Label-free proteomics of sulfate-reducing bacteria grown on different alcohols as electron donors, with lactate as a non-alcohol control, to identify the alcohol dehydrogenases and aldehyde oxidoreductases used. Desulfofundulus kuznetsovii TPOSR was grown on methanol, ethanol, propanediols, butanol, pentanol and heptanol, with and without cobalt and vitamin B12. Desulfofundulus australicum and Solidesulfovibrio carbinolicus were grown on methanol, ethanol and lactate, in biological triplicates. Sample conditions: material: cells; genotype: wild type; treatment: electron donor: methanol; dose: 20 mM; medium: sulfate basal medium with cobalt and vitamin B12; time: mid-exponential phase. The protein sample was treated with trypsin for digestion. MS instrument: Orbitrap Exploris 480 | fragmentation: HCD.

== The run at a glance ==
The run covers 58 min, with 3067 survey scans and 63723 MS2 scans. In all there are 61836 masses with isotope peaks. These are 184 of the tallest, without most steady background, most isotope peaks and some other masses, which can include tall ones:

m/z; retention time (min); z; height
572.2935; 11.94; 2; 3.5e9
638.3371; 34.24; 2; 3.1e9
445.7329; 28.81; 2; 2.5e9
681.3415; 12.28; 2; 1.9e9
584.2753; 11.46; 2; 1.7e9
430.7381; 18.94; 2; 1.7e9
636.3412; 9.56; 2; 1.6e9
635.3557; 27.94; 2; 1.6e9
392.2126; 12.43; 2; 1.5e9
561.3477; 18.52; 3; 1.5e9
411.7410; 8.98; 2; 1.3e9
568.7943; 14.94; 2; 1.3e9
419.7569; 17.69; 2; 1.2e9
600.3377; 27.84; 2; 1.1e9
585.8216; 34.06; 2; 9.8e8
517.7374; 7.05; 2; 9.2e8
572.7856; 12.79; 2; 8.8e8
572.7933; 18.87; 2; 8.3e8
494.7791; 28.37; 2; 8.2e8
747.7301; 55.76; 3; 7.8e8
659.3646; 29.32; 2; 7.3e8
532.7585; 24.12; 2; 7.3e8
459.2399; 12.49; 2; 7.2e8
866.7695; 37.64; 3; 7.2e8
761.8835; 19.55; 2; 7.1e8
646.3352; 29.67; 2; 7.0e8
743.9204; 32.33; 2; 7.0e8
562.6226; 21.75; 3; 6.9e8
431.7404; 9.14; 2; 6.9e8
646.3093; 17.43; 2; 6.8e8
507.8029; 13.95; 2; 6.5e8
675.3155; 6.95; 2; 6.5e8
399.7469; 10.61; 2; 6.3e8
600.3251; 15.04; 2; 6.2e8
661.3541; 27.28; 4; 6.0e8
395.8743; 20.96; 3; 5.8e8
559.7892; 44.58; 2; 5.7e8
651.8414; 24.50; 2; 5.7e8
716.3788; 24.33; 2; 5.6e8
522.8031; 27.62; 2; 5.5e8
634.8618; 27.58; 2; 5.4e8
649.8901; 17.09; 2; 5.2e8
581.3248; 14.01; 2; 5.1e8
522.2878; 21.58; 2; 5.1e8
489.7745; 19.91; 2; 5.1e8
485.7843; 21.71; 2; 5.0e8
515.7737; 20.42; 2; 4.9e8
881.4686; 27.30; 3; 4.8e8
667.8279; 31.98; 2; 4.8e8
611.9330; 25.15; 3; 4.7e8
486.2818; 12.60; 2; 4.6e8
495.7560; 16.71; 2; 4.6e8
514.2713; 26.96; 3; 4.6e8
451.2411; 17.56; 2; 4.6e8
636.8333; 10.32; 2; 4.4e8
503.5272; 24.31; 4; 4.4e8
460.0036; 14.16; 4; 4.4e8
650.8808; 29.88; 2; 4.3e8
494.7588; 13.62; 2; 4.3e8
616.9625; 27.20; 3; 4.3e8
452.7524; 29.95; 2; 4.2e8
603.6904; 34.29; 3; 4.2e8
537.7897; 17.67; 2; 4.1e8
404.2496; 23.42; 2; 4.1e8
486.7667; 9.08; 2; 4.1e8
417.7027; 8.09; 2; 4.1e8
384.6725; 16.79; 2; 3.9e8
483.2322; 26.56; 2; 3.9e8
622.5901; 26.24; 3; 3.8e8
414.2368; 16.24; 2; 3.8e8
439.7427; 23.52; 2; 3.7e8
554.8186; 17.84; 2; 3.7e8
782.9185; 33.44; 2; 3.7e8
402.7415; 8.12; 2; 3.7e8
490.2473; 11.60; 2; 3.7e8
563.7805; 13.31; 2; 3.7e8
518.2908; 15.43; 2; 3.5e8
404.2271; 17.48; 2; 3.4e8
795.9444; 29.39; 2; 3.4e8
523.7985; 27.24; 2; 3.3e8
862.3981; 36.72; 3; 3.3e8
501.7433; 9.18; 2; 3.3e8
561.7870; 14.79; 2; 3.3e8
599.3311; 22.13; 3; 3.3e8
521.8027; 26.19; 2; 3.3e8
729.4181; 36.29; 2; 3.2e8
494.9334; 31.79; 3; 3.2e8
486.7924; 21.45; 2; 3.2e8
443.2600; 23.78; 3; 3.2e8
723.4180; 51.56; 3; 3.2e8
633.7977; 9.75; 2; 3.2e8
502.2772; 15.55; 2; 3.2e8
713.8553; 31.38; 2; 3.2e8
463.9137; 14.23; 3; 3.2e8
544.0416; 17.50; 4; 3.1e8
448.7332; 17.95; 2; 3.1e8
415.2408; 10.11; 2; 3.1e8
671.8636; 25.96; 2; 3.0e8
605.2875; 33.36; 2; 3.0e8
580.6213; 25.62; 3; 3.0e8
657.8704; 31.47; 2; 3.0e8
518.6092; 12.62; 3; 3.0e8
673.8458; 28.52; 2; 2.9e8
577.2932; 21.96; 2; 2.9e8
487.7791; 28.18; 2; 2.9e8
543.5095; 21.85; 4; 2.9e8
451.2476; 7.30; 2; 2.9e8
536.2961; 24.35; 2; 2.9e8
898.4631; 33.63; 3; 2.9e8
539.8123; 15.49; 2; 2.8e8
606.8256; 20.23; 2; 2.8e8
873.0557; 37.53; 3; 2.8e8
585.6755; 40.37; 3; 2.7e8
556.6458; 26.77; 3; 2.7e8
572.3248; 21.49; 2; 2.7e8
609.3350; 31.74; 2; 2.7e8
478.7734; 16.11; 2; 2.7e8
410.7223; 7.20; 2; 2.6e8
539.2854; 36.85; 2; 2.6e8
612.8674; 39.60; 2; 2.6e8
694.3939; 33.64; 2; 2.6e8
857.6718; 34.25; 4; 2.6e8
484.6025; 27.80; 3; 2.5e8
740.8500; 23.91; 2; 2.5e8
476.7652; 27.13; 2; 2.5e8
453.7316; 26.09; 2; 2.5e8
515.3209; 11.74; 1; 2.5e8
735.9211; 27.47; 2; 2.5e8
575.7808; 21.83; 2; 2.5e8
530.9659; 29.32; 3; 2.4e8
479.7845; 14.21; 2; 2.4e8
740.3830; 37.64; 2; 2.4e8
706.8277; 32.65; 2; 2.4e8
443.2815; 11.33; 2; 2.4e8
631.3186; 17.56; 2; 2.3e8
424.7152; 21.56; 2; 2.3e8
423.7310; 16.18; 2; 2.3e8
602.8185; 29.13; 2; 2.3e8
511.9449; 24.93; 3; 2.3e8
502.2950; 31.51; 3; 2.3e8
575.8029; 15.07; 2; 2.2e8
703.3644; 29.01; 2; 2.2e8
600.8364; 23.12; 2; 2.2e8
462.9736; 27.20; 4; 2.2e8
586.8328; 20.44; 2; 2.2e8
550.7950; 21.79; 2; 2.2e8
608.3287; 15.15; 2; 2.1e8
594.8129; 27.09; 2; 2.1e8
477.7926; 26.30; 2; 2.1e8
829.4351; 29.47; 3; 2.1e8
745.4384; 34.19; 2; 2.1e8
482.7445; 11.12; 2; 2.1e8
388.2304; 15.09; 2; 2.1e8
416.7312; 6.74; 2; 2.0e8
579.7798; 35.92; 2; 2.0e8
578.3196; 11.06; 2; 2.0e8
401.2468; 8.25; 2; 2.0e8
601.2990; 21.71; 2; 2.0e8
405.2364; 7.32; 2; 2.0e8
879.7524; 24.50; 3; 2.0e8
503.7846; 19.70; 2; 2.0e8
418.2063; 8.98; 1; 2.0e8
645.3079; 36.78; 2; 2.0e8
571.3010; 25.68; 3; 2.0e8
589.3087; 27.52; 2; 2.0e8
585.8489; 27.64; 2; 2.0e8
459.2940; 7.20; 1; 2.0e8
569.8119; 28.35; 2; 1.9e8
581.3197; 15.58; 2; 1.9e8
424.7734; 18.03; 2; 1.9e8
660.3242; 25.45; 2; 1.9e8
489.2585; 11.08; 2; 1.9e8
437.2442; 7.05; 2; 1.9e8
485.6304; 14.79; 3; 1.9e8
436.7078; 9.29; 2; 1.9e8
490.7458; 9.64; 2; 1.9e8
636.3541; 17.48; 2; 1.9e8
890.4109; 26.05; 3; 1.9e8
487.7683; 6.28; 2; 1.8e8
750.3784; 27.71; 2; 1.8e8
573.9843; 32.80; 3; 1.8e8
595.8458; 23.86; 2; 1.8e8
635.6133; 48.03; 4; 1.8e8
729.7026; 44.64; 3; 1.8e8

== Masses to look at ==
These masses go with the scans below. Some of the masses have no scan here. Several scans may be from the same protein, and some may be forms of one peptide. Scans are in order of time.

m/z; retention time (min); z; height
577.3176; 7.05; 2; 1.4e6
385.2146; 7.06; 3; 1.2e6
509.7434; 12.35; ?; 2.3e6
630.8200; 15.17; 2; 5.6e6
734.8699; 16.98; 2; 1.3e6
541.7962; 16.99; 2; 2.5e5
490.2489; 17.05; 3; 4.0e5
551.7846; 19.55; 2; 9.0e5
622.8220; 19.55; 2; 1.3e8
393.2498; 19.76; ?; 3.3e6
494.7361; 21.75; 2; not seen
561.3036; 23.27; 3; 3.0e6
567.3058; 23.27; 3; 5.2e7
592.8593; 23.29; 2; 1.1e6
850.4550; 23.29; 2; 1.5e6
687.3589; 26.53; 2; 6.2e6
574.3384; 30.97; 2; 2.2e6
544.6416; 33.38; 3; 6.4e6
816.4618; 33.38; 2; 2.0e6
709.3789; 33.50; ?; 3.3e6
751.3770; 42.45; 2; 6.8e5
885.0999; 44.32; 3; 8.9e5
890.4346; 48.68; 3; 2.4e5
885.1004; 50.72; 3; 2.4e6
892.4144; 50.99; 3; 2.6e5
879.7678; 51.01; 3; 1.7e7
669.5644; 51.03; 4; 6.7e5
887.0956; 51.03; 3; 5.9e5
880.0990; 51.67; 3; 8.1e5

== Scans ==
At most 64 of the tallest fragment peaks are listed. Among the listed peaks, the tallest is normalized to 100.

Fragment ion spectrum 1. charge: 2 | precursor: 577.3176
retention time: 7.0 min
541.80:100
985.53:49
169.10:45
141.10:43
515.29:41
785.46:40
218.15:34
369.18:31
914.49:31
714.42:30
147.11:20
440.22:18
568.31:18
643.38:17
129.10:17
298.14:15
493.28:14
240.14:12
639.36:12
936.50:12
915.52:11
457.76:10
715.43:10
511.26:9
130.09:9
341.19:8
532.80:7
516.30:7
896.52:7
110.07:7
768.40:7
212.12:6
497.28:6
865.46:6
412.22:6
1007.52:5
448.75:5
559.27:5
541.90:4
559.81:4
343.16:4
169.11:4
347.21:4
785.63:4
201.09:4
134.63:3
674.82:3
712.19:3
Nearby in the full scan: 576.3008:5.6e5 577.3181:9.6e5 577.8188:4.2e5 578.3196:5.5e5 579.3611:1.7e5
Call: APAEAAKPAEAK (prob. 99%)
Source protein: Heterodisulfide reductase subunit A (C3Y92_17695, A0A4P6HU23, Solidesulfovibrio carbinolicus)
Fragment ions:
* 541.80 = y11++
* 985.53 = y10+
* 169.10 = b2+
* 141.10 = a2+
* 515.29 = y5+
* 785.46 = y8+
* 218.15 = y2+
* 369.18 = b4+
* 914.49 = y9+
* 714.42 = y7+
* 147.11 = y1+
* 440.22 = b5+
* 568.31 = parent-H2O++
* 643.38 = y6+
* 129.10 = y1-H2O+
* 298.14 = int(PAE)
* 493.28 = y10++
* 240.14 = b3+
* 639.36 = b7+
* 936.50 = b10+
* 457.76 = y9++
* 511.26 = b6+
* 130.09 = y1-NH3+
* 341.19 = a4+
* 497.28 = y5-H2O+
* 412.22 = a5+
* 1007.52 = b11+
* 448.75 = y9-H2O++
* 343.16 = int(AEAA)
* 201.09 = int(AE)

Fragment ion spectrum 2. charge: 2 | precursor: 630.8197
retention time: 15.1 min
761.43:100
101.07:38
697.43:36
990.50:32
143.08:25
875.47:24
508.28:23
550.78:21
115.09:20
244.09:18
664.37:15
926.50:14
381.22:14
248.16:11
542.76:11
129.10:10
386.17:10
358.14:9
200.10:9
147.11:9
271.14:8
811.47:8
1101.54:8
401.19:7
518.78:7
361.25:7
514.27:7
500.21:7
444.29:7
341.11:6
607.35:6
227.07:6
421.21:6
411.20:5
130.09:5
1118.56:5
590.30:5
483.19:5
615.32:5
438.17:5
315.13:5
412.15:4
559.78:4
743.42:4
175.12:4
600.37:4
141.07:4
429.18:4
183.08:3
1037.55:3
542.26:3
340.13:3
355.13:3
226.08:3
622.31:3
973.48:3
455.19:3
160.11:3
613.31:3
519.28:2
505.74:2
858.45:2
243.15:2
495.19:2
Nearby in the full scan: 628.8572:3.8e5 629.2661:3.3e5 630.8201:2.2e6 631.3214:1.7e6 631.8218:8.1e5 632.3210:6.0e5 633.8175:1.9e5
Call: AAQDNPGVM[+15.9949]LTK (prob. 99%)
Source protein: Heterodisulfide reductase subunit A (C3Y92_17695, A0A4P6HU23, Solidesulfovibrio carbinolicus)
Fragment ions:
* 761.43 = y7+
* 101.07 = Imm-Q
* 697.43 = y7-CH4SO+
* 990.50 = y9+
* 143.08 = b2+
* 875.47 = y8+
* 508.28 = y4+
* 550.78 = y10-H2O++
* 115.09 = a2+
* 244.09 = int(QD)
* 664.37 = y6+
* 926.50 = y9-CH4SO+
* 381.22 = y7++
* 248.16 = y2+
* 129.10 = y1-H2O+
* 386.17 = b4+
* 358.14 = int(QDN)
* 200.10 = int(AQ)
* 147.11 = y1+
* 271.14 = b3+
* 811.47 = y8-CH4SO+
* 1101.54 = y10-NH3+
* 401.19 = int(PGVM[+15.9949])
* 361.25 = y3+
* 514.27 = int(PGVM[+15.9949]L)
* 500.21 = b5+
* 444.29 = y4-CH4SO+
* 607.35 = y5+
* 130.09 = y1-NH3+
* 1118.56 = y10+
* 483.19 = b5-NH3+
* 615.32 = int(PGVM[+15.9949]LT)
* 315.13 = int(AQD)
* 559.78 = y10++
* 743.42 = y7-H2O+
* 600.37 = y6-CH4SO+
* 429.18 = int(AQDN)
* 622.31 = parent-NH3++
* 455.19 = int(QDNP)
* 858.45 = y8-NH3+
* 243.15 = a3+

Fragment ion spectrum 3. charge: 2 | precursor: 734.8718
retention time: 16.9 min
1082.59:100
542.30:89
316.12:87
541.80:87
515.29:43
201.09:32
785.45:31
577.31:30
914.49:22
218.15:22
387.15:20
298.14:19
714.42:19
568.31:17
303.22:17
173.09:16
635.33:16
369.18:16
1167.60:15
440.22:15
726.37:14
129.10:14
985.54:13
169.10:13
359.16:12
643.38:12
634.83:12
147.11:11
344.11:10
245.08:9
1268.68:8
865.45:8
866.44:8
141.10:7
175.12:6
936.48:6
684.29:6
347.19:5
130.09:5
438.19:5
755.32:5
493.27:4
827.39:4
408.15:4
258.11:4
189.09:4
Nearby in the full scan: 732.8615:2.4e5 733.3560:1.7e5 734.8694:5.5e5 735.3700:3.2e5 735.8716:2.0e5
Against scan 1, this peptide measures about 315.11 Da heavier. Recurring here: that scan's y5+, y6+, y7+, y8+, y9+, y10+, y10++ and y11++. Shifted by that mass: that scan's b4+ to 684.29 (b7+ here), b5+ to 755.32 (b8+ here).
Call: AEDAPAEAAKPAEAK (prob. 99%)
Source protein: Heterodisulfide reductase subunit A (C3Y92_17695, A0A4P6HU23, Solidesulfovibrio carbinolicus)
Fragment ions:
* 1082.59 = y11+
* 542.30 = y11++ isotope
* 316.12 = b3+
* 541.80 = y11++
* 515.29 = y5+
* 201.09 = b2+
* 785.45 = y8+
* 577.31 = y12++
* 914.49 = y9+
* 218.15 = y2+
* 387.15 = b4+
* 298.14 = int(PAE)
* 714.42 = y7+
* 568.31 = y12-H2O++
* 173.09 = a2+
* 635.33 = y13++ isotope
* 369.18 = int(APAE)
* 440.22 = int(PAEAA)
* 129.10 = y1-H2O+
* 985.54 = y10+
* 169.10 = int(AP)
* 359.16 = a4+
* 643.38 = y6+
* 634.83 = y13++
* 147.11 = y1+
* 245.08 = int(ED)
* 141.10 = int(AP-CO)
* 684.29 = b7+
* 347.19 = y3+
* 130.09 = y1-NH3+
* 755.32 = b8+
* 493.27 = y10++

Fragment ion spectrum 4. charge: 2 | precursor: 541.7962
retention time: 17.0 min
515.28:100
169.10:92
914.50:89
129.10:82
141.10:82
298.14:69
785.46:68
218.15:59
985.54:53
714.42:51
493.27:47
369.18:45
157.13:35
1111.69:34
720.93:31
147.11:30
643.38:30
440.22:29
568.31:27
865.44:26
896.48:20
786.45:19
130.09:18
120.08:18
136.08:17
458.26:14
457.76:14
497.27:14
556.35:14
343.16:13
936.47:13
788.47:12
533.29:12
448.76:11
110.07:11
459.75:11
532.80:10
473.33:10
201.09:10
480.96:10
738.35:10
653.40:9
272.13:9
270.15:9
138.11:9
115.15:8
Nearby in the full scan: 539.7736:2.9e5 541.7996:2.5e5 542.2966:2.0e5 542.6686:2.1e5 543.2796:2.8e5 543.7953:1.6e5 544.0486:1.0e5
Relative to scan 1, this peptide measures about 71.04 Da lighter. Recurring here: that scan's y5+, y6+, y7+, y8+, y9+, y9++, y10+ and y10++. Shifted by that mass: scan 1's b3+ to 169.10 (b2+ here), b4+ to 298.14 (b3+ here), b5+ to 369.18 (b4+ here), b6+ to 440.22 (b5+ here), b7+ to 568.31 (b6+ here).
Call: PAEAAKPAEAK (prob. 99%)
Source protein: Heterodisulfide reductase subunit A (C3Y92_17695, A0A4P6HU23, Solidesulfovibrio carbinolicus)
Fragment ions:
* 515.28 = y5+
* 169.10 = b2+
* 914.50 = y9+
* 129.10 = y1-H2O+
* 141.10 = a2+
* 298.14 = b3+
* 785.46 = y8+
* 218.15 = y2+
* 985.54 = y10+
* 714.42 = y7+
* 493.27 = y10++
* 369.18 = b4+
* 147.11 = y1+
* 643.38 = y6+
* 440.22 = b5+
* 568.31 = b6+
* 865.44 = b9+
* 896.48 = y9-H2O+
* 130.09 = y1-NH3+
* 458.26 = y9++ isotope
* 457.76 = y9++
* 497.27 = y5-H2O+
* 343.16 = int(AEAA)
* 936.47 = b10+
* 533.29 = parent-H2O++ isotope
* 532.80 = parent-H2O++
* 201.09 = int(AE)
* 272.13 = int(AEA)

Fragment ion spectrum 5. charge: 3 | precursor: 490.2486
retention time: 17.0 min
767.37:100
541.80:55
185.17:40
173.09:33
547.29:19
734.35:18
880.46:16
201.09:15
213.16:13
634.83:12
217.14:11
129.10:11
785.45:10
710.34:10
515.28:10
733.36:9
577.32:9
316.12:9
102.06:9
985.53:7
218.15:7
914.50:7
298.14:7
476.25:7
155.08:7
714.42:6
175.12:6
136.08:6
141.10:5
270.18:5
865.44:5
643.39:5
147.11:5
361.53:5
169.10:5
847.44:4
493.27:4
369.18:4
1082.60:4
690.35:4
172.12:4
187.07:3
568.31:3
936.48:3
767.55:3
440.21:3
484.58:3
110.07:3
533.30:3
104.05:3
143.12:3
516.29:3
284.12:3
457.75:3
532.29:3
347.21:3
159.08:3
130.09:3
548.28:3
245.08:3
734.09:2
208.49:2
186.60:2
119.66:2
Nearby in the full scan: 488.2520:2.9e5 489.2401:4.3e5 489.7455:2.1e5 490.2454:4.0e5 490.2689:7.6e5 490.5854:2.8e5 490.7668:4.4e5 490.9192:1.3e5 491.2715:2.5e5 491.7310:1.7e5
Same neutral mass as scan 3, at another charge and at about the same time. Shared peaks include that scan's y8+, y9+, y10+, y10++, y11+, y11++, y12++ and y13++.
Call: AEDAPAEAAKPAEAK (prob. 99%)
Source protein: Heterodisulfide reductase subunit A (C3Y92_17695, A0A4P6HU23, Solidesulfovibrio carbinolicus)
Fragment ions:
* 541.80 = y11++
* 173.09 = a2+
* 201.09 = b2+
* 634.83 = y13++
* 129.10 = y1-H2O+
* 785.45 = y8+
* 515.28 = y5+
* 577.32 = y12++
* 316.12 = b3+
* 102.06 = Imm-E
* 985.53 = y10+
* 218.15 = y2+
* 914.50 = y9+
* 298.14 = int(PAE)
* 714.42 = y7+
* 643.39 = y6+
* 147.11 = y1+
* 493.27 = y10++
* 369.18 = int(APAE)
* 1082.60 = y11+
* 690.35 = y14-H2O++
* 568.31 = y12-H2O++
* 440.21 = int(PAEAA)
* 484.58 = parent-NH3+++
* 284.12 = int(DAP)
* 457.75 = y9++
* 130.09 = y1-NH3+

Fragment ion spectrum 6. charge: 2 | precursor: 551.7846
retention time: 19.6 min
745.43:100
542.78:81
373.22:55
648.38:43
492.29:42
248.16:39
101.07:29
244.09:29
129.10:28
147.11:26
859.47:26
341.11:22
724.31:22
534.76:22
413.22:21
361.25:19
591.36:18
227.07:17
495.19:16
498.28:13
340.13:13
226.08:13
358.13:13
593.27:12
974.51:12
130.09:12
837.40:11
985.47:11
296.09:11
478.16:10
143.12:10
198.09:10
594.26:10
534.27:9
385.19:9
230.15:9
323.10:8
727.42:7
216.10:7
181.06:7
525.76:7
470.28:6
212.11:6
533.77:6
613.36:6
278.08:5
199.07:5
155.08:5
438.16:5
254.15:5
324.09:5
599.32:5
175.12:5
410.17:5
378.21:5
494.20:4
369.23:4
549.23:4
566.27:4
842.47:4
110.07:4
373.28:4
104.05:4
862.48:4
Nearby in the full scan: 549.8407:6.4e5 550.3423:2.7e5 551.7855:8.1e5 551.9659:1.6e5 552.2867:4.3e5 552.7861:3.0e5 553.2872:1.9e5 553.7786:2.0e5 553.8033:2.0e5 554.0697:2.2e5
Against scan 2, the neutral mass is about 158.07 Da lighter. Recurring here: that scan's y1+, y2+ and y3+.
Call: QDNPGVMLTK (prob. 99%)
Source protein: Heterodisulfide reductase subunit A (C3Y92_17695, A0A4P6HU23, Solidesulfovibrio carbinolicus)
Fragment ions:
* 745.43 = y7+
* 542.78 = parent-H2O++
* 373.22 = y7++
* 648.38 = y6+
* 492.29 = y4+
* 248.16 = y2+
* 101.07 = a1+
* 244.09 = b2+
* 129.10 = y1-H2O+
* 147.11 = y1+
* 859.47 = y8+
* 341.11 = b3-NH3+
* 724.31 = b7-H2O+
* 361.25 = y3+
* 591.36 = y5+
* 227.07 = b2-NH3+
* 495.19 = b5-NH3+
* 498.28 = int(PGVML)
* 340.13 = b3-H2O+
* 226.08 = b2-H2O+
* 358.13 = b3+
* 593.27 = b6-H2O+
* 130.09 = y1-NH3+
* 837.40 = b8-H2O+
* 385.19 = int(PGVM)
* 230.15 = y2-H2O+
* 727.42 = y7-H2O+
* 216.10 = a2+
* 212.11 = int(NP)
* 155.08 = int(PG)
* 438.16 = b4-NH3+
* 254.15 = int(PGV)
* 599.32 = int(PGVMLT)
* 494.20 = b5-H2O+
* 104.05 = Imm-M

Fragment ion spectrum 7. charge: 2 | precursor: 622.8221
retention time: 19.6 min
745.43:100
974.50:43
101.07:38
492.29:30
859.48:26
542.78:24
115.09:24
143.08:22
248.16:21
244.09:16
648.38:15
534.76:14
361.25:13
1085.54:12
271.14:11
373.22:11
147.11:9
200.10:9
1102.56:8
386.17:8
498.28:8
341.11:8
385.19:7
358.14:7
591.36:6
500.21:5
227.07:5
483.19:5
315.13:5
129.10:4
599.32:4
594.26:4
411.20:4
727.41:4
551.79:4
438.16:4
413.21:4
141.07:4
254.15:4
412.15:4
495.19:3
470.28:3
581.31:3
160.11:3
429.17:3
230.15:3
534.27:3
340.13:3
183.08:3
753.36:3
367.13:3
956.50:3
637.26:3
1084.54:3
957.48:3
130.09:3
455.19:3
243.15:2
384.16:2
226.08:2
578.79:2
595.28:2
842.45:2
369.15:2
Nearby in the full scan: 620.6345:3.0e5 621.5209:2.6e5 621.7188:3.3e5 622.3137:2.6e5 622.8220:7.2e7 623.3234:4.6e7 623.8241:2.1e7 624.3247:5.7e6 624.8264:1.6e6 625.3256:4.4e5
Compared with scan 2, the neutral mass is about 16.00 Da lighter. The peaks in common include scan 2's b2+, b3+, b4+, b5+, y1+, y2+ and y3+. Shifted by that mass, divided by the ion's charge: scan 2's y4+ to 492.29, y6+ to 648.38, y7+ to 745.43, y7++ to 373.22, y8+ to 859.48.
Call: AAQDNPGVMLTK (prob. 99%)
Source protein: Heterodisulfide reductase subunit A (C3Y92_17695, A0A4P6HU23, Solidesulfovibrio carbinolicus)
Fragment ions:
* 745.43 = y7+
* 974.50 = y9+
* 101.07 = Imm-Q
* 492.29 = y4+
* 859.48 = y8+
* 542.78 = y10-H2O++
* 115.09 = a2+
* 143.08 = b2+
* 248.16 = y2+
* 244.09 = int(QD)
* 648.38 = y6+
* 361.25 = y3+
* 1085.54 = y10-NH3+
* 271.14 = b3+
* 373.22 = y7++
* 147.11 = y1+
* 200.10 = int(AQ)
* 1102.56 = y10+
* 386.17 = b4+
* 498.28 = int(PGVML)
* 385.19 = int(PGVM)
* 358.14 = int(QDN)
* 500.21 = b5+
* 483.19 = b5-NH3+
* 315.13 = int(AQD)
* 129.10 = y1-H2O+
* 599.32 = int(PGVMLT)
* 727.41 = y7-H2O+
* 551.79 = y10++
* 254.15 = int(PGV)
* 429.17 = int(AQDN)
* 230.15 = y2-H2O+
* 753.36 = b8+
* 956.50 = y9-H2O+
* 637.26 = b7-NH3+
* 957.48 = y9-NH3+
* 130.09 = y1-NH3+
* 455.19 = int(QDNP)
* 243.15 = a3+
* 384.16 = int(DNPG)
* 578.79 = y11-NH3++
* 842.45 = y8-NH3+
* 369.15 = b4-NH3+

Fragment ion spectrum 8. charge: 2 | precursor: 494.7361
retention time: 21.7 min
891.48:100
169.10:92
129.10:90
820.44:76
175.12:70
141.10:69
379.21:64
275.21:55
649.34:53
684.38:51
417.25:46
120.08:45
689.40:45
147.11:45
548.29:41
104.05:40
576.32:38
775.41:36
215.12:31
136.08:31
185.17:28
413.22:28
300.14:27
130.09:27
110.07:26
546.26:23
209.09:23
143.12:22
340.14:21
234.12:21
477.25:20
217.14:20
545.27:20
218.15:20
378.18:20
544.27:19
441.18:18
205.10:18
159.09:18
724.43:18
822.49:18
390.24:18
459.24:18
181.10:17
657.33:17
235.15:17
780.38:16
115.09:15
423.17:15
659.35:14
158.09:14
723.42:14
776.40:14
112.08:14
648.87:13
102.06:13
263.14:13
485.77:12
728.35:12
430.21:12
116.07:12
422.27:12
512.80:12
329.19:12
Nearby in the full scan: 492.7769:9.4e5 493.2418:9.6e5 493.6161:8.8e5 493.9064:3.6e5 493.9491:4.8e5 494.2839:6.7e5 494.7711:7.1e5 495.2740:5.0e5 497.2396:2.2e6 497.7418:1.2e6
Call: [-17.0265]-QPMTMAQAK (prob. 99%)
Source protein: Heterodisulfide reductase subunit A (C3Y92_17695, A0A4P6HU23, Solidesulfovibrio carbinolicus)
Fragment ions:
* 129.10 = y1-H2O+
* 649.34 = y6+
* 417.25 = y4+
* 147.11 = y1+
* 548.29 = y5+
* 104.05 = Imm-M
* 130.09 = y1-NH3+
* 209.09 = b2+
* 340.14 = b3+
* 218.15 = y2+
* 441.18 = b4+
* 181.10 = a2+
* 780.38 = y7+
* 423.17 = b4-H2O+
* 430.21 = y8-H2O++
* 329.19 = y3-NH3+

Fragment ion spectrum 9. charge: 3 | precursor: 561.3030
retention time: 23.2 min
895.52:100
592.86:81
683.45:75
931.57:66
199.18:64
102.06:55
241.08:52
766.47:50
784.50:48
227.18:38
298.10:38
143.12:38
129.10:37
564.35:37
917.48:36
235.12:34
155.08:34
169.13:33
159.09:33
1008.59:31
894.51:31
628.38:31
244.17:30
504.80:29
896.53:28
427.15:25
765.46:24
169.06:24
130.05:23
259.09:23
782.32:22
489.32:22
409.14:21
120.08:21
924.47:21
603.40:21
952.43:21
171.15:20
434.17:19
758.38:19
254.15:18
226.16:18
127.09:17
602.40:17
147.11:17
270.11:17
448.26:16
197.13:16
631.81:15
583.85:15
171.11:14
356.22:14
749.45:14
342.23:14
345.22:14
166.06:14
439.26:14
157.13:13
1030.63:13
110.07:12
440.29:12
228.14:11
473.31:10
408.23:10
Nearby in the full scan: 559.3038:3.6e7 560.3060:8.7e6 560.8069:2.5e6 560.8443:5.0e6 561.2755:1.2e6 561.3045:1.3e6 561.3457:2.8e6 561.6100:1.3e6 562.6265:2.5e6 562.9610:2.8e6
Call: EGEE[-18.0106]AGPVFTPIKTPK (prob. 55%); or EGE[-18.0106]EAGPVFTPIKTPK (prob. 20%); or E[-18.0106]GEEAGPVFTPIKTPK (prob. 15%)
Source protein: Heterodisulfide reductase subunit A (C3Y92_17695, A0A4P6HU23, Solidesulfovibrio carbinolicus)
Fragment ions for the leading candidate:
* 592.86 = y11++
* 683.45 = y6+
* 931.57 = y8+
* 102.06 = a1+
* 784.50 = y7+
* 298.10 = b3-H2O+
* 129.10 = y1-H2O+
* 564.35 = y10++
* 628.38 = y12++
* 244.17 = y2+
* 427.15 = b4+
* 169.06 = b2-H2O+
* 409.14 = b4-H2O+
* 120.08 = Imm-F
* 254.15 = int(GPV)
* 226.16 = y2-H2O+
* 147.11 = y1+
* 583.85 = y11-H2O++
* 342.23 = y6++
* 345.22 = y3+
* 1030.63 = y9+
* 440.29 = int(TPIK)
* 473.31 = y4+

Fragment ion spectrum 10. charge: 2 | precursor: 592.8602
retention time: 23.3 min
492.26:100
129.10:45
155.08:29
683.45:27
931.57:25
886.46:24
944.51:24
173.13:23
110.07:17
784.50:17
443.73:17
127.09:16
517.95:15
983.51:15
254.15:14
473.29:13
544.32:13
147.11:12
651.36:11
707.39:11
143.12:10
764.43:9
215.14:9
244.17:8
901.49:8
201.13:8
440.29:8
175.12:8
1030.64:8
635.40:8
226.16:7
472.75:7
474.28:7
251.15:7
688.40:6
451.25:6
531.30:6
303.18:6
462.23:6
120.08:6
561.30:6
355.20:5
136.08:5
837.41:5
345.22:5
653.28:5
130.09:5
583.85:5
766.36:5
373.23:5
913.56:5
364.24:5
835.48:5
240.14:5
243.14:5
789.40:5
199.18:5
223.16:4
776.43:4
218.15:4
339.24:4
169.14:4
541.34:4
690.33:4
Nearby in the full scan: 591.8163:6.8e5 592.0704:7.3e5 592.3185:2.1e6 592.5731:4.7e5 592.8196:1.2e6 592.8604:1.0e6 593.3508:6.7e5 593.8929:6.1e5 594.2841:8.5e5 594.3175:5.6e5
Call: GPVFTPIKTPK (prob. 99%)
Source protein: Heterodisulfide reductase subunit A (C3Y92_17695, A0A4P6HU23, Solidesulfovibrio carbinolicus)
Fragment ions:
* 129.10 = y1-H2O+
* 155.08 = b2+
* 683.45 = y6+
* 931.57 = y8+
* 784.50 = y7+
* 127.09 = a2+
* 254.15 = b3+
* 147.11 = y1+
* 244.17 = y2+
* 440.29 = int(TPIK)
* 1030.64 = y9+
* 226.16 = a3+
* 120.08 = Imm-F
* 345.22 = y3+
* 130.09 = y1-NH3+
* 583.85 = parent-H2O++
* 913.56 = y8-H2O+
* 339.24 = int(PIK)

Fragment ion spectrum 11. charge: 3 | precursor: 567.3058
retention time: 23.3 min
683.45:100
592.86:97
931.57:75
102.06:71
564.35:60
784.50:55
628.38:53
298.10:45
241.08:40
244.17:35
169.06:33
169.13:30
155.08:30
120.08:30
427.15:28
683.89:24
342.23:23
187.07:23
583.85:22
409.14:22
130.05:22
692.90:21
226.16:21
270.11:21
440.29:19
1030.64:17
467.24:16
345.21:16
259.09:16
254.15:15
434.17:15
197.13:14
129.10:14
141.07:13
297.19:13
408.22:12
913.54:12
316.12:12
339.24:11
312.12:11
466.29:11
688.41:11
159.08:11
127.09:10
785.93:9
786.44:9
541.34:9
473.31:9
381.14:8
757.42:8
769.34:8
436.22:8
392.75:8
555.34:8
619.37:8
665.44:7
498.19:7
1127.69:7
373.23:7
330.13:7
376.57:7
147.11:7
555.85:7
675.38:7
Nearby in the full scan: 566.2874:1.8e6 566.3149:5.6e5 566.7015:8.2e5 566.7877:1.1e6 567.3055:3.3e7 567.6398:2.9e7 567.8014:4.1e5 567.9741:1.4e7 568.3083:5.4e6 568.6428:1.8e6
Against scan 10, the neutral mass is about 515.19 Da heavier. The two peak together, so the shorter may have broken off the longer in the ion source. Shared peaks include scan 10's y1+, y2+, y3+, y6+, y7+, y8+ and y9+. Shifted by that mass: that scan's b3+ to 769.34 (b8+ here).
Call: EGEEAGPVFTPIKTPK (prob. 99%)
Source protein: Heterodisulfide reductase subunit A (C3Y92_17695, A0A4P6HU23, Solidesulfovibrio carbinolicus)
Fragment ions:
* 683.45 = y6+
* 592.86 = y11++
* 931.57 = y8+
* 102.06 = a1+
* 564.35 = y10++
* 784.50 = y7+
* 628.38 = y12++
* 298.10 = b3-H2O+
* 241.08 = int(EE-H2O)
* 244.17 = y2+
* 169.06 = b2-H2O+
* 169.13 = int(PV-CO)
* 155.08 = int(GP)
* 120.08 = Imm-F
* 427.15 = b4-H2O+
* 683.89 = y13-H2O++
* 342.23 = y6++
* 187.07 = b2+
* 583.85 = y11-H2O++
* 692.90 = y13++
* 226.16 = y2-H2O+
* 440.29 = int(TPIK)
* 1030.64 = y9+
* 345.21 = y3+
* 259.09 = int(EE)
* 254.15 = int(GPV)
* 197.13 = int(PV)
* 129.10 = y1-H2O+
* 316.12 = b3+
* 339.24 = int(PIK)
* 312.12 = int(EEA-H2O)
* 466.29 = y8++
* 159.08 = a2+
* 127.09 = int(GP-CO)
* 785.93 = y15++
* 473.31 = y4+
* 757.42 = y14++
* 769.34 = b8+
* 392.75 = y7++
* 555.34 = y10-H2O++
* 619.37 = y12-H2O++
* 665.44 = y6-H2O+
* 498.19 = b5-H2O+
* 1127.69 = y10+
* 330.13 = int(EEA)
* 147.11 = y1+

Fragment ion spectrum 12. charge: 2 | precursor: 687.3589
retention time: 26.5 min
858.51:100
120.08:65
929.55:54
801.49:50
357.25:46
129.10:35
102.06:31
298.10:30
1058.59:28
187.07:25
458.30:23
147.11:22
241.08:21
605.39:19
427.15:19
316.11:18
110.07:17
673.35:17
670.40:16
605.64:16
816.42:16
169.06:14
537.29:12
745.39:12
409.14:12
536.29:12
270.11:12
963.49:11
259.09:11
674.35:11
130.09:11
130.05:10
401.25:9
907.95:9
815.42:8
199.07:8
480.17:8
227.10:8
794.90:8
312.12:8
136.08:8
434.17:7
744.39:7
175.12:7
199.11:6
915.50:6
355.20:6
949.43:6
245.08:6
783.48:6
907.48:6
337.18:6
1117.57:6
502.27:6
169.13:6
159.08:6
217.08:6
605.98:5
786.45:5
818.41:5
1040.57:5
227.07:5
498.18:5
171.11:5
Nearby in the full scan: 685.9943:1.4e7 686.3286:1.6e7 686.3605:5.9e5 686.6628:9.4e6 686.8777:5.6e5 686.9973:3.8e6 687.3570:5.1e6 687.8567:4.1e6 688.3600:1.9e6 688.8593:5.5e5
Against scan 11, the neutral mass is about 326.19 Da lighter. The peaks in common include that scan's b2+, b3+ and y1+. Shifted by that mass, divided by the ion's charge: that scan's y6+ to 357.25 (y3+ here), y7+ to 458.30 (y4+ here), y10+ to 801.49 (y7+ here), y10++ to 401.25 (y7++ here).
Call: EGEEAGPVFTPIK (prob. 99%)
Source protein: Heterodisulfide reductase subunit A (C3Y92_17695, A0A4P6HU23, Solidesulfovibrio carbinolicus)
Fragment ions:
* 858.51 = y8+
* 120.08 = Imm-F
* 929.55 = y9+
* 801.49 = y7+
* 357.25 = y3+
* 129.10 = y1-H2O+
* 102.06 = a1+
* 298.10 = b3-H2O+
* 1058.59 = y10+
* 187.07 = b2+
* 458.30 = y4+
* 147.11 = y1+
* 241.08 = int(EE-H2O)
* 427.15 = b4-H2O+
* 316.11 = b3+
* 169.06 = b2-H2O+
* 259.09 = int(EE)
* 130.09 = y1-NH3+
* 401.25 = y7++
* 199.11 = int(TP)
* 783.48 = y7-H2O+
* 159.08 = a2+
* 498.18 = b5-H2O+
* 171.11 = int(TP-CO)

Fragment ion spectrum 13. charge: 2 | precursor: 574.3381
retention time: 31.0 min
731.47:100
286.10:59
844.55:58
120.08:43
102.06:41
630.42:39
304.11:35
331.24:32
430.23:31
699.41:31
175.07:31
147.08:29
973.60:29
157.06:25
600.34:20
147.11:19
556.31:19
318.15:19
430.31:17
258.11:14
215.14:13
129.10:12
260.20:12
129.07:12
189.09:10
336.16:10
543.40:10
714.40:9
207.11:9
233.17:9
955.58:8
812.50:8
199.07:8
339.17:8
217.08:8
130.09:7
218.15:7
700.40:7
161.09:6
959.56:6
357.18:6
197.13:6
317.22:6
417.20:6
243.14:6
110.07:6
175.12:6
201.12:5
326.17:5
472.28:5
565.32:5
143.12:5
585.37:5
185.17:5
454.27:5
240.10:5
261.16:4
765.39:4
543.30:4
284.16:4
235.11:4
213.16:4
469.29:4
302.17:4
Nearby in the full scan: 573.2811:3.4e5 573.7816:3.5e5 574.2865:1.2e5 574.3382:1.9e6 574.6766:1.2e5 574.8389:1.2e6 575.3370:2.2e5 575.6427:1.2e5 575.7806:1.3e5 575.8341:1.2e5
Call: SSELTSLVALK (prob. 99%)
Source protein: Heterodisulfide reductase subunit A (C3Y92_17695, A0A4P6HU23, Solidesulfovibrio carbinolicus)
Fragment ions:
* 731.47 = y7+
* 286.10 = b3-H2O+
* 844.55 = y8+
* 102.06 = Imm-E
* 630.42 = y6+
* 304.11 = b3+
* 331.24 = y3+
* 175.07 = b2+
* 147.08 = a2+
* 973.60 = y9+
* 157.06 = b2-H2O+
* 147.11 = y1+
* 430.31 = y4+
* 215.14 = int(LT)
* 129.10 = y1-H2O+
* 260.20 = y2+
* 189.09 = int(TS)
* 955.58 = y9-H2O+
* 199.07 = int(SE-H2O)
* 217.08 = int(SE)
* 130.09 = y1-NH3+
* 161.09 = int(TS-CO)
* 197.13 = int(LT-H2O)
* 417.20 = b4+
* 243.14 = int(EL)
* 201.12 = int(SL)
* 185.17 = int(LV-CO)
* 284.16 = int(LTS-H2O)
* 213.16 = int(LV)
* 302.17 = int(LTS)

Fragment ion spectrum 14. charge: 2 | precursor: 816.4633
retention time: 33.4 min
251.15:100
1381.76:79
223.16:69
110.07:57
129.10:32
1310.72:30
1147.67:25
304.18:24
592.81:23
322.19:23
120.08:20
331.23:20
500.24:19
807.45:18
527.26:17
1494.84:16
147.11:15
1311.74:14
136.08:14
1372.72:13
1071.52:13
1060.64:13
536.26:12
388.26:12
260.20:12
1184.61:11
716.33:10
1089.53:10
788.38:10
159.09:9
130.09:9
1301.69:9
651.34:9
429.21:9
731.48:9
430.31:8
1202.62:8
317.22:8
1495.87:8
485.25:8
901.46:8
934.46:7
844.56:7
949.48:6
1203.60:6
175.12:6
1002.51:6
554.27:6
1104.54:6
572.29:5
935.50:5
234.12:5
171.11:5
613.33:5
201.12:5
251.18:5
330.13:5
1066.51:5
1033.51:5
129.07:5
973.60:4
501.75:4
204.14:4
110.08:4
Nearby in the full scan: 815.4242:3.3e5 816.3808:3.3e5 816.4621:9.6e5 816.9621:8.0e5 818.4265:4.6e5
Against scan 13, this peptide measures about 484.25 Da heavier. Shared peaks include scan 13's y1+, y2+, y3+, y4+, y7+, y8+ and y9+. Moved by the same mass: that scan's b3+ to 788.38 (b7+ here), b4+ to 901.46 (b8+ here).
Call: HLAYSSELTSLVALK (prob. 99%)
Source protein: Heterodisulfide reductase subunit A (C3Y92_17695, A0A4P6HU23, Solidesulfovibrio carbinolicus)
Fragment ions:
* 251.15 = b2+
* 1381.76 = y13+
* 223.16 = a2+
* 110.07 = Imm-H
* 129.10 = y1-H2O+
* 1310.72 = y12+
* 1147.67 = y11+
* 304.18 = b3-H2O+
* 592.81 = b11-H2O++
* 322.19 = b3+
* 331.23 = y3+
* 807.45 = parent-H2O++
* 1494.84 = y14+
* 147.11 = y1+
* 136.08 = Imm-Y
* 1372.72 = b13+
* 1071.52 = b10-H2O+
* 1060.64 = y10+
* 536.26 = b10-H2O++
* 260.20 = y2+
* 1184.61 = b11-H2O+
* 1089.53 = b10+
* 788.38 = b7+
* 130.09 = y1-NH3+
* 1301.69 = b12+
* 651.34 = b12++
* 731.48 = y7+
* 430.31 = y4+
* 1202.62 = b11+
* 485.25 = b4+
* 901.46 = b8+
* 844.56 = y8+
* 1002.51 = b9+
* 554.27 = b5-H2O+
* 572.29 = b5+
* 171.11 = int(VA)
* 201.12 = int(SL)
* 973.60 = y9+
* 501.75 = b9++

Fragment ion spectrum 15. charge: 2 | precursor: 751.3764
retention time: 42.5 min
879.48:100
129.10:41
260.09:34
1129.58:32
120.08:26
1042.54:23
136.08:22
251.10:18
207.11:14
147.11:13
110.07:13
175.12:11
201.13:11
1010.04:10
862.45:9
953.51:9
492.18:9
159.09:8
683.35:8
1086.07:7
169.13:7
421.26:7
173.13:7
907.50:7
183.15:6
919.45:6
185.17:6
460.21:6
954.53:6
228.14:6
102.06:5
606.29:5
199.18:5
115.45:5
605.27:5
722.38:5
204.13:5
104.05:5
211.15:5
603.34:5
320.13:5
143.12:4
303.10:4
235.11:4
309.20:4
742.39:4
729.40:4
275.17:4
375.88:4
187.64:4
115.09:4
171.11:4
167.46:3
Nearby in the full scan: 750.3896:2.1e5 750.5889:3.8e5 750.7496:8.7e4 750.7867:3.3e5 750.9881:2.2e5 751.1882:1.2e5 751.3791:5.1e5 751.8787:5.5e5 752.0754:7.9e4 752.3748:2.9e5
Call: SGDLSYPVFN[+0.9840]FVR (prob. 95%)
Source protein: Heterodisulfide reductase subunit A (C3Y92_17695, A0A4P6HU23, Solidesulfovibrio carbinolicus)
Fragment ions:
* 879.48 = y7+
* 260.09 = b3+
* 1129.58 = y9+
* 120.08 = Imm-F
* 1042.54 = y8+
* 136.08 = Imm-Y
* 251.10 = int(SY)
* 175.12 = y1+
* 201.13 = int(LS)
* 862.45 = y7-NH3+
* 683.35 = y5+
* 421.26 = y3+
* 173.13 = int(LS-CO)
* 460.21 = b5+
* 606.29 = int(PVFN[+0.9840]F)
* 605.27 = b6-H2O+

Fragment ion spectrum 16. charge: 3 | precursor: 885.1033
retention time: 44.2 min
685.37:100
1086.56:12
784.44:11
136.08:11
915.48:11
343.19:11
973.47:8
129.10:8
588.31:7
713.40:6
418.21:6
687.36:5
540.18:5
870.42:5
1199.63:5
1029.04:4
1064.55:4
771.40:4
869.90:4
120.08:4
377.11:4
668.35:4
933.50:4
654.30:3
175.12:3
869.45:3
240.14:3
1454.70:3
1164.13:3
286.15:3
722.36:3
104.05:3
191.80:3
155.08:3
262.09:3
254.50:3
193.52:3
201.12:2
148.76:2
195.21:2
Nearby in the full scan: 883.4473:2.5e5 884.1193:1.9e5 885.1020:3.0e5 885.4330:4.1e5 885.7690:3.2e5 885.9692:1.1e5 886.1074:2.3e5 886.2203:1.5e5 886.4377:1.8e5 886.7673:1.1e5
Call: EKLDDAVAMIIYDNM[+15.9949]MVPGINER (prob. 90%)
Source protein: Heterodisulfide reductase subunit A (C3Y92_17695, A0A4P6HU23, Solidesulfovibrio carbinolicus)
Fragment ions:
* 685.37 = y6+
* 1086.56 = b10+
* 784.44 = y7+
* 136.08 = Imm-Y
* 915.48 = y8+
* 343.19 = y6++
* 973.47 = b9+
* 588.31 = y5+
* 418.21 = y3+
* 540.18 = int(YDNM[+15.9949])
* 377.11 = int(DNM[+15.9949])
* 668.35 = y6-NH3+
* 175.12 = y1+
* 240.14 = b2-H2O+
* 286.15 = y5-NH3++
* 104.05 = Imm-M
* 155.08 = int(PG)
* 262.09 = int(NM[+15.9949])

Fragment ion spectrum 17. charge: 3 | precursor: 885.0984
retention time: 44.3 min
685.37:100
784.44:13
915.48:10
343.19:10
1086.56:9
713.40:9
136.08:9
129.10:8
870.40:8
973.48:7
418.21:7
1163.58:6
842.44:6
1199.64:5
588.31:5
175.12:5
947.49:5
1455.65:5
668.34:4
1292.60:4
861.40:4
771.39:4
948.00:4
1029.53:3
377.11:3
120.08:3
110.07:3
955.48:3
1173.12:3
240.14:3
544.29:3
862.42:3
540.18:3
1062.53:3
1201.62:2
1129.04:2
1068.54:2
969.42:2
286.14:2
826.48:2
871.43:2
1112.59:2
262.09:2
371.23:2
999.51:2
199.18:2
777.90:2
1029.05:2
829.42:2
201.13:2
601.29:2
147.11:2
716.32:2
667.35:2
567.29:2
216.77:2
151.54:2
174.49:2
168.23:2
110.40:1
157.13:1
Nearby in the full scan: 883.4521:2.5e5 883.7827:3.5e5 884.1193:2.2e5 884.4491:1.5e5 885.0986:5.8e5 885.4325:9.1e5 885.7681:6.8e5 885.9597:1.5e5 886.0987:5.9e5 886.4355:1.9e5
The same precursor as scan 16 and at about the same time. The peaks in common include that scan's b10+, y1+, y3+, y5+, y6+, y6++, y7+ and y8+.
Call: EKLDDAVAMIIYDNM[+15.9949]MVPGINER (prob. 98%)
Source protein: Heterodisulfide reductase subunit A (C3Y92_17695, A0A4P6HU23, Solidesulfovibrio carbinolicus)
Fragment ions:
* 685.37 = y6+
* 784.44 = y7+
* 915.48 = y8+
* 343.19 = y6++
* 1086.56 = b10+
* 136.08 = Imm-Y
* 973.48 = b9+
* 418.21 = y3+
* 842.44 = b8+
* 1199.64 = b11+
* 588.31 = y5+
* 175.12 = y1+
* 668.34 = y6-NH3+
* 861.40 = b15-NH3++
* 771.39 = b7+
* 240.14 = b2-H2O+
* 540.18 = int(YDNM[+15.9949])
* 1068.54 = b10-H2O+
* 286.14 = int(DAV)
* 262.09 = int(NM[+15.9949])
* 371.23 = b3+
* 601.29 = b5+

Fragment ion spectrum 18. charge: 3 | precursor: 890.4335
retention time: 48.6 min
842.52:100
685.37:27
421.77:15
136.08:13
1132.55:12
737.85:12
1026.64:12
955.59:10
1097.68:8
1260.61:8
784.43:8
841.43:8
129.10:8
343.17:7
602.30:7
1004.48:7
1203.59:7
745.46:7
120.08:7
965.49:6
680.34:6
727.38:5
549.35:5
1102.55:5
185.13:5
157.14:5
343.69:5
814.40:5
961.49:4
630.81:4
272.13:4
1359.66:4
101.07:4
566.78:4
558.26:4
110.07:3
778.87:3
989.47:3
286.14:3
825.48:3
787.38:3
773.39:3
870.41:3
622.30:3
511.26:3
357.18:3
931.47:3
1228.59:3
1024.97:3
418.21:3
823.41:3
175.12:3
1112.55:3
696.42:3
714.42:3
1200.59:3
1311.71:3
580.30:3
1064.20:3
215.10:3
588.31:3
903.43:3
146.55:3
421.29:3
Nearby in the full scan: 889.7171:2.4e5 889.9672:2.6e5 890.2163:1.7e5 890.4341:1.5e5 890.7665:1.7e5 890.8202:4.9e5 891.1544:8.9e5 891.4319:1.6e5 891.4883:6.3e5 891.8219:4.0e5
Compared with scan 16, this peptide measures about 15.99 Da heavier. Shared peaks include scan 16's y1+, y3+, y5+, y6+ and y7+. Shifted by that mass: that scan's b9+ to 989.47, b10+ to 1102.55, y8+ to 931.47.
Call: EKLDDAVAM[+15.9949]IIYDNMM[+15.9949]VPGINER (prob. 85%)
Source protein: Heterodisulfide reductase subunit A (C3Y92_17695, A0A4P6HU23, Solidesulfovibrio carbinolicus)
Fragment ions:
* 685.37 = y6+
* 136.08 = Imm-Y
* 784.43 = y7+
* 1102.55 = b10+
* 989.47 = b9+
* 286.14 = y5-NH3++
* 931.47 = y8+
* 418.21 = y3+
* 175.12 = y1+
* 588.31 = y5+
Probably co-isolated: TIHDLFNYQAGVDVAAIPPLLQFK (3+), giving b6+ 727.38, y6+ 745.46, b7+ 841.43, y7+ 842.52, y9+ 1026.64, y10+ 1097.68, b9+ 1132.55, b10+ 1203.59, b11+ 1260.61

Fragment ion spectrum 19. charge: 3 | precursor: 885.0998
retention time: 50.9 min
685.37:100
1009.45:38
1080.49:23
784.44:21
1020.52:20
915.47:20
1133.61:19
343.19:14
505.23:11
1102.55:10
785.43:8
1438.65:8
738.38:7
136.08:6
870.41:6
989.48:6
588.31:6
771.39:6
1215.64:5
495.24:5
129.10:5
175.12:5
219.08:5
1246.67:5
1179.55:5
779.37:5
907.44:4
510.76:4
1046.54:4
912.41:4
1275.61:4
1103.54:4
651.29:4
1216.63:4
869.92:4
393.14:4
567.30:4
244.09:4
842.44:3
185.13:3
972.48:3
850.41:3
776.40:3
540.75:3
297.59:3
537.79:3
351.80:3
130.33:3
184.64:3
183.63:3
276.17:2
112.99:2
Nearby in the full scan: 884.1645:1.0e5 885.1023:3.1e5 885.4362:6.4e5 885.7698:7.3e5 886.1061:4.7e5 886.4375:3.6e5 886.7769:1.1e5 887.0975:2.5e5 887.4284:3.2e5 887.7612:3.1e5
Same precursor as scan 17, but 7 min later. A modification may sit on another residue here, which would move the fragments between the two sites. Shared peaks include scan 17's b7+, b8+, y1+, y5+, y6+, y6++, y7+ and y8+.
Call: EKLDDAVAM[+15.9949]IIYDNMMVPGINER (prob. 90%)
Source protein: Heterodisulfide reductase subunit A (C3Y92_17695, A0A4P6HU23, Solidesulfovibrio carbinolicus)
Fragment ions:
* 685.37 = y6+
* 784.44 = y7+
* 915.47 = y8+
* 343.19 = y6++
* 1102.55 = b10+
* 1438.65 = y12+
* 136.08 = Imm-Y
* 989.48 = b9+
* 588.31 = y5+
* 771.39 = b7+
* 1215.64 = b11+
* 495.24 = b9++
* 175.12 = y1+
* 219.08 = int(AM[+15.9949])
* 1275.61 = y11+
* 869.92 = b15++
* 393.14 = int(YDN)
* 244.09 = int(NE)
* 842.44 = b8+

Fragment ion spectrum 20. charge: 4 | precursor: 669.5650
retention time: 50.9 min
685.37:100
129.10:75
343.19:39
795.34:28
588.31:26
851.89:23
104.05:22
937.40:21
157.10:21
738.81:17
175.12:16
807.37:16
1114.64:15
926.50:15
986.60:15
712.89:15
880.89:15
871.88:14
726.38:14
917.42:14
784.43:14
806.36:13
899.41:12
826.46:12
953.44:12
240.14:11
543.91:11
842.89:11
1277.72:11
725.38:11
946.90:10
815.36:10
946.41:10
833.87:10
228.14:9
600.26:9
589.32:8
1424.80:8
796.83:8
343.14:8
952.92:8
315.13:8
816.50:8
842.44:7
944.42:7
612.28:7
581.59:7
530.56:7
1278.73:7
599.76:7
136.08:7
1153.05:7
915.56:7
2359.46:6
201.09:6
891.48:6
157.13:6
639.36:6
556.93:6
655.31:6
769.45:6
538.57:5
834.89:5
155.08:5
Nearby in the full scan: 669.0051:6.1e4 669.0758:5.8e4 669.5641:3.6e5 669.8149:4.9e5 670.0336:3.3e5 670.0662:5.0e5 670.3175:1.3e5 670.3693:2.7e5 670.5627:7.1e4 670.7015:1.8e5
Relative to scan 18, this peptide measures about 5.95 Da heavier. The peaks in common include that scan's y1+, y5+, y6+ and y7+.
Call: EKLDDAVAMIIYDNMMVPGINER, carrying a calcium ion in place of two protons (+37.947 Da) at an undetermined site (prob. 90%)
Source protein: Heterodisulfide reductase subunit A (C3Y92_17695, A0A4P6HU23, Solidesulfovibrio carbinolicus)
Fragment ions:
* 685.37 = y6+
* 343.19 = y6++
* 795.34 = y13++
* 588.31 = y5+
* 851.89 = y14++
* 104.05 = Imm-M
* 937.40 = b16-H2O++
* 738.81 = y12++
* 175.12 = y1+
* 880.89 = b15++
* 871.88 = b15-H2O++
* 917.42 = y15++
* 784.43 = y7+
* 806.36 = b14-H2O++
* 240.14 = b2-H2O+
* 842.89 = y14-H2O++
* 815.36 = b14++
* 946.41 = b16++
* 228.14 = int(IN)
* 952.92 = y16++
* 842.44 = b8+
* 944.42 = y16-NH3++
* 136.08 = Imm-Y
* 655.31 = b6-NH3+
* 155.08 = int(PG)

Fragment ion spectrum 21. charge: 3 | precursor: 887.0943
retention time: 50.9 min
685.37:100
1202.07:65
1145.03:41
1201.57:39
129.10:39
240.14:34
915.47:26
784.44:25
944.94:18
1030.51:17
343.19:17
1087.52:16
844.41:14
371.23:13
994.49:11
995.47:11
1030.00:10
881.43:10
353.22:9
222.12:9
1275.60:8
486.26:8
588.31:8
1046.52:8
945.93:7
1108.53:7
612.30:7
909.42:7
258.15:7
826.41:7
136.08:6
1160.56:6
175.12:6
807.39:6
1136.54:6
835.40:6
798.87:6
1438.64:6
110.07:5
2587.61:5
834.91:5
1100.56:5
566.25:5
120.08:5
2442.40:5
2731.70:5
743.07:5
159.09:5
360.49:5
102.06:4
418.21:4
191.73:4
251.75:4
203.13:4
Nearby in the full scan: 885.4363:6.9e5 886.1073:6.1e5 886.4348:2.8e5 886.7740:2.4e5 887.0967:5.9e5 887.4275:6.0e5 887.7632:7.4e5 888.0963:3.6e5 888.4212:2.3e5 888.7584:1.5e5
Call: unknown

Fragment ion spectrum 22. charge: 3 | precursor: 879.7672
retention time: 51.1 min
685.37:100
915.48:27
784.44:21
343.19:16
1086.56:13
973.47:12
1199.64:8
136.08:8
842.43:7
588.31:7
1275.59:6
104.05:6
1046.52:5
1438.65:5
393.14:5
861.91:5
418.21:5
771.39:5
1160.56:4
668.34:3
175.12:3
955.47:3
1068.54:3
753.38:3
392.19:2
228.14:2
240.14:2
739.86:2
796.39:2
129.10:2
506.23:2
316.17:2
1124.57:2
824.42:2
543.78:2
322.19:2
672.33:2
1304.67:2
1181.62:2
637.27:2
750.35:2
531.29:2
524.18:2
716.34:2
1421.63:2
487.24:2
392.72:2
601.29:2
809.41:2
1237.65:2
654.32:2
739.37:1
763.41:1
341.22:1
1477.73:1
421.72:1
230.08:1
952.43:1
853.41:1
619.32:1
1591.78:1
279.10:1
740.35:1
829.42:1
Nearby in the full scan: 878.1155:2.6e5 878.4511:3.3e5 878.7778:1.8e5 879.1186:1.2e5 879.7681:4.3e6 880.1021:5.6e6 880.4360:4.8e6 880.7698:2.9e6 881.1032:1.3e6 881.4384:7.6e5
Against scan 17, the neutral mass is about 15.99 Da lighter. Shared peaks include that scan's b11+, y1+, y3+, y5+, y6+, y6++, y7+ and y8+.
Call: EKLDDAVAMIIYDNMMVPGINER (prob. 99%)
Source protein: Heterodisulfide reductase subunit A (C3Y92_17695, A0A4P6HU23, Solidesulfovibrio carbinolicus)
Fragment ions:
* 685.37 = y6+
* 915.48 = y8+
* 784.44 = y7+
* 343.19 = y6++
* 1086.56 = b10+
* 973.47 = b9+
* 1199.64 = b11+
* 136.08 = Imm-Y
* 842.43 = b8+
* 588.31 = y5+
* 1275.59 = y11+
* 104.05 = Imm-M
* 1046.52 = y9+
* 1438.65 = y12+
* 393.14 = int(YDN)
* 861.91 = b15++
* 418.21 = y3+
* 771.39 = b7+
* 1160.56 = y10+
* 668.34 = y6-NH3+
* 175.12 = y1+
* 955.47 = b9-H2O+
* 1068.54 = b10-H2O+
* 753.38 = b7-H2O+
* 392.19 = int(IYD)
* 228.14 = int(IN)
* 240.14 = b2-H2O+
* 796.39 = b14++
* 506.23 = int(IYDN)
* 316.17 = int(AMI)
* 824.42 = b8-H2O+
* 543.78 = b10++
* 672.33 = b6+
* 1181.62 = b11-H2O+
* 531.29 = y4+
* 1421.63 = y12-NH3+
* 487.24 = b9++
* 392.72 = y7++
* 601.29 = b5+
* 654.32 = b6-H2O+
* 739.37 = b13++
* 1477.73 = b13+
* 421.72 = b8++
* 230.08 = int(DN)
* 1591.78 = b14+
* 279.10 = int(YD)

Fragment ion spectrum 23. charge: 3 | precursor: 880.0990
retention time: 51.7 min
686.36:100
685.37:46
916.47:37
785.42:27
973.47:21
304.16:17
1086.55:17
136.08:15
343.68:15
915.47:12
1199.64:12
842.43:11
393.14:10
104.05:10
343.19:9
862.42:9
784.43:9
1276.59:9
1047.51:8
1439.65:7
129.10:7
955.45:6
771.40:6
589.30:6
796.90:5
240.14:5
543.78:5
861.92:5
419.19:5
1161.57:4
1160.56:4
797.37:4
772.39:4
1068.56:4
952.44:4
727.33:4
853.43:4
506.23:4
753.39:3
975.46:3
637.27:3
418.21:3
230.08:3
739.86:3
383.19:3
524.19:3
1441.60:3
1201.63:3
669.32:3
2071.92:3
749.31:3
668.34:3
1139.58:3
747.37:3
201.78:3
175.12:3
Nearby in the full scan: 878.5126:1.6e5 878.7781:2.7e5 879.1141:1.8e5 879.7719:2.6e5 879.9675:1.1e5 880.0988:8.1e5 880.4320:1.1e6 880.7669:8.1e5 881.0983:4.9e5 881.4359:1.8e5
Relative to scan 22, the neutral mass is about 1.00 Da heavier. The peaks in common include that scan's b7+, b8+, b9+, b10+, b10++, b11+, b15++ and y1+. Shifted by that mass, divided by the ion's charge: scan 22's y3+ to 419.19, y5+ to 589.30, y6+ to 686.36, y6++ to 343.68, y7+ to 785.42.
Call: EKLDDAVAMIIYDNMMVPGIN[+0.9840]ER (prob. 98%)
Source protein: Heterodisulfide reductase subunit A (C3Y92_17695, A0A4P6HU23, Solidesulfovibrio carbinolicus)
Fragment ions:
* 686.36 = y6+
* 916.47 = y8+
* 785.42 = y7+
* 973.47 = b9+
* 304.16 = y2+
* 1086.55 = b10+
* 136.08 = Imm-Y
* 343.68 = y6++
* 1199.64 = b11+
* 842.43 = b8+
* 393.14 = int(YDN)
* 104.05 = Imm-M
* 862.42 = b15++ isotope
* 1276.59 = y11+
* 1047.51 = y9+
* 1439.65 = y12+
* 955.45 = b9-H2O+
* 771.40 = b7+
* 589.30 = y5+
* 240.14 = b2-H2O+
* 543.78 = b10++
* 861.92 = b15++
* 419.19 = y3+
* 1161.57 = y10+
* 1068.56 = b10-H2O+
* 753.39 = b7-H2O+
* 975.46 = y17-NH3++
* 230.08 = int(DN)
* 383.19 = int(PGIN[+0.9840])
* 524.19 = int(YDNM)
* 669.32 = y6-NH3+
* 668.34 = y6-H2O+
* 175.12 = y1+

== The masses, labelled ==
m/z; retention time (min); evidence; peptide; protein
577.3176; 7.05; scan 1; APAEAAKPAEAK; Heterodisulfide reductase subunit A (A0A4P6HU23)
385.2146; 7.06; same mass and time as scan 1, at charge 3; APAEAAKPAEAK; Heterodisulfide reductase subunit A (A0A4P6HU23)
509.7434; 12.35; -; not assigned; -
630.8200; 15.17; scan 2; AAQDNPGVM[+15.9949]LTK; Heterodisulfide reductase subunit A (A0A4P6HU23)
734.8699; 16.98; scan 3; AEDAPAEAAKPAEAK; Heterodisulfide reductase subunit A (A0A4P6HU23)
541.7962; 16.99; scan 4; PAEAAKPAEAK; Heterodisulfide reductase subunit A (A0A4P6HU23)
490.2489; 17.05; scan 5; AEDAPAEAAKPAEAK; Heterodisulfide reductase subunit A (A0A4P6HU23)
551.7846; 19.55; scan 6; QDNPGVMLTK; Heterodisulfide reductase subunit A (A0A4P6HU23)
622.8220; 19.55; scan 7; AAQDNPGVMLTK; Heterodisulfide reductase subunit A (A0A4P6HU23)
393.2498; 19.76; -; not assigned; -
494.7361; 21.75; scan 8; [-17.0265]-QPMTMAQAK; Heterodisulfide reductase subunit A (A0A4P6HU23)
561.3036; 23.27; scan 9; EGEE[-18.0106]AGPVFTPIKTPK (site uncertain); Heterodisulfide reductase subunit A (A0A4P6HU23)
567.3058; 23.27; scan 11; EGEEAGPVFTPIKTPK; Heterodisulfide reductase subunit A (A0A4P6HU23)
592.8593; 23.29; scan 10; GPVFTPIKTPK; Heterodisulfide reductase subunit A (A0A4P6HU23)
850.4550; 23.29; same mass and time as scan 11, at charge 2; EGEEAGPVFTPIKTPK; Heterodisulfide reductase subunit A (A0A4P6HU23)
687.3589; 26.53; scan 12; EGEEAGPVFTPIK; Heterodisulfide reductase subunit A (A0A4P6HU23)
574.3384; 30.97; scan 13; SSELTSLVALK; Heterodisulfide reductase subunit A (A0A4P6HU23)
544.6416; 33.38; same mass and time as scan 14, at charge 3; HLAYSSELTSLVALK; Heterodisulfide reductase subunit A (A0A4P6HU23)
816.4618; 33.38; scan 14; HLAYSSELTSLVALK; Heterodisulfide reductase subunit A (A0A4P6HU23)
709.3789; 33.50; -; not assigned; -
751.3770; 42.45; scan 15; SGDLSYPVFN[+0.9840]FVR; Heterodisulfide reductase subunit A (A0A4P6HU23)
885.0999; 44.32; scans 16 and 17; EKLDDAVAMIIYDNM[+15.9949]MVPGINER; Heterodisulfide reductase subunit A (A0A4P6HU23)
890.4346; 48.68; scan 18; EKLDDAVAM[+15.9949]IIYDNMM[+15.9949]VPGINER; Heterodisulfide reductase subunit A (A0A4P6HU23)
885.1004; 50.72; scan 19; EKLDDAVAM[+15.9949]IIYDNMMVPGINER; Heterodisulfide reductase subunit A (A0A4P6HU23)
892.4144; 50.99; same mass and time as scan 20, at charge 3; EKLDDAVAMIIYDNMMVPGINER + a calcium ion in place of two protons (+37.947 Da) (site open); Heterodisulfide reductase subunit A (A0A4P6HU23)
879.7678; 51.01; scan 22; EKLDDAVAMIIYDNMMVPGINER; Heterodisulfide reductase subunit A (A0A4P6HU23)
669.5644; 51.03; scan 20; EKLDDAVAMIIYDNMMVPGINER, carrying a calcium ion in place of two protons (+37.947 Da) at an undetermined site; Heterodisulfide reductase subunit A (A0A4P6HU23)
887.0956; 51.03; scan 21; not assigned; -
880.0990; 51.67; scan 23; EKLDDAVAMIIYDNMMVPGIN[+0.9840]ER; Heterodisulfide reductase subunit A (A0A4P6HU23)

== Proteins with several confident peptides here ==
- Scans 1, 2, 3, 4, 5, 6, 7, 8, 9, 10, 11, 12, 13, 14, 15, 16, 17, 18, 19, 20, 22 and 23: 13 peptides of Heterodisulfide reductase subunit A (C3Y92_17695, A0A4P6HU23, Solidesulfovibrio carbinolicus). These scans cover residues 326-371, 378-400, 404-415, 508-516 and 543-555 of its 763 residues.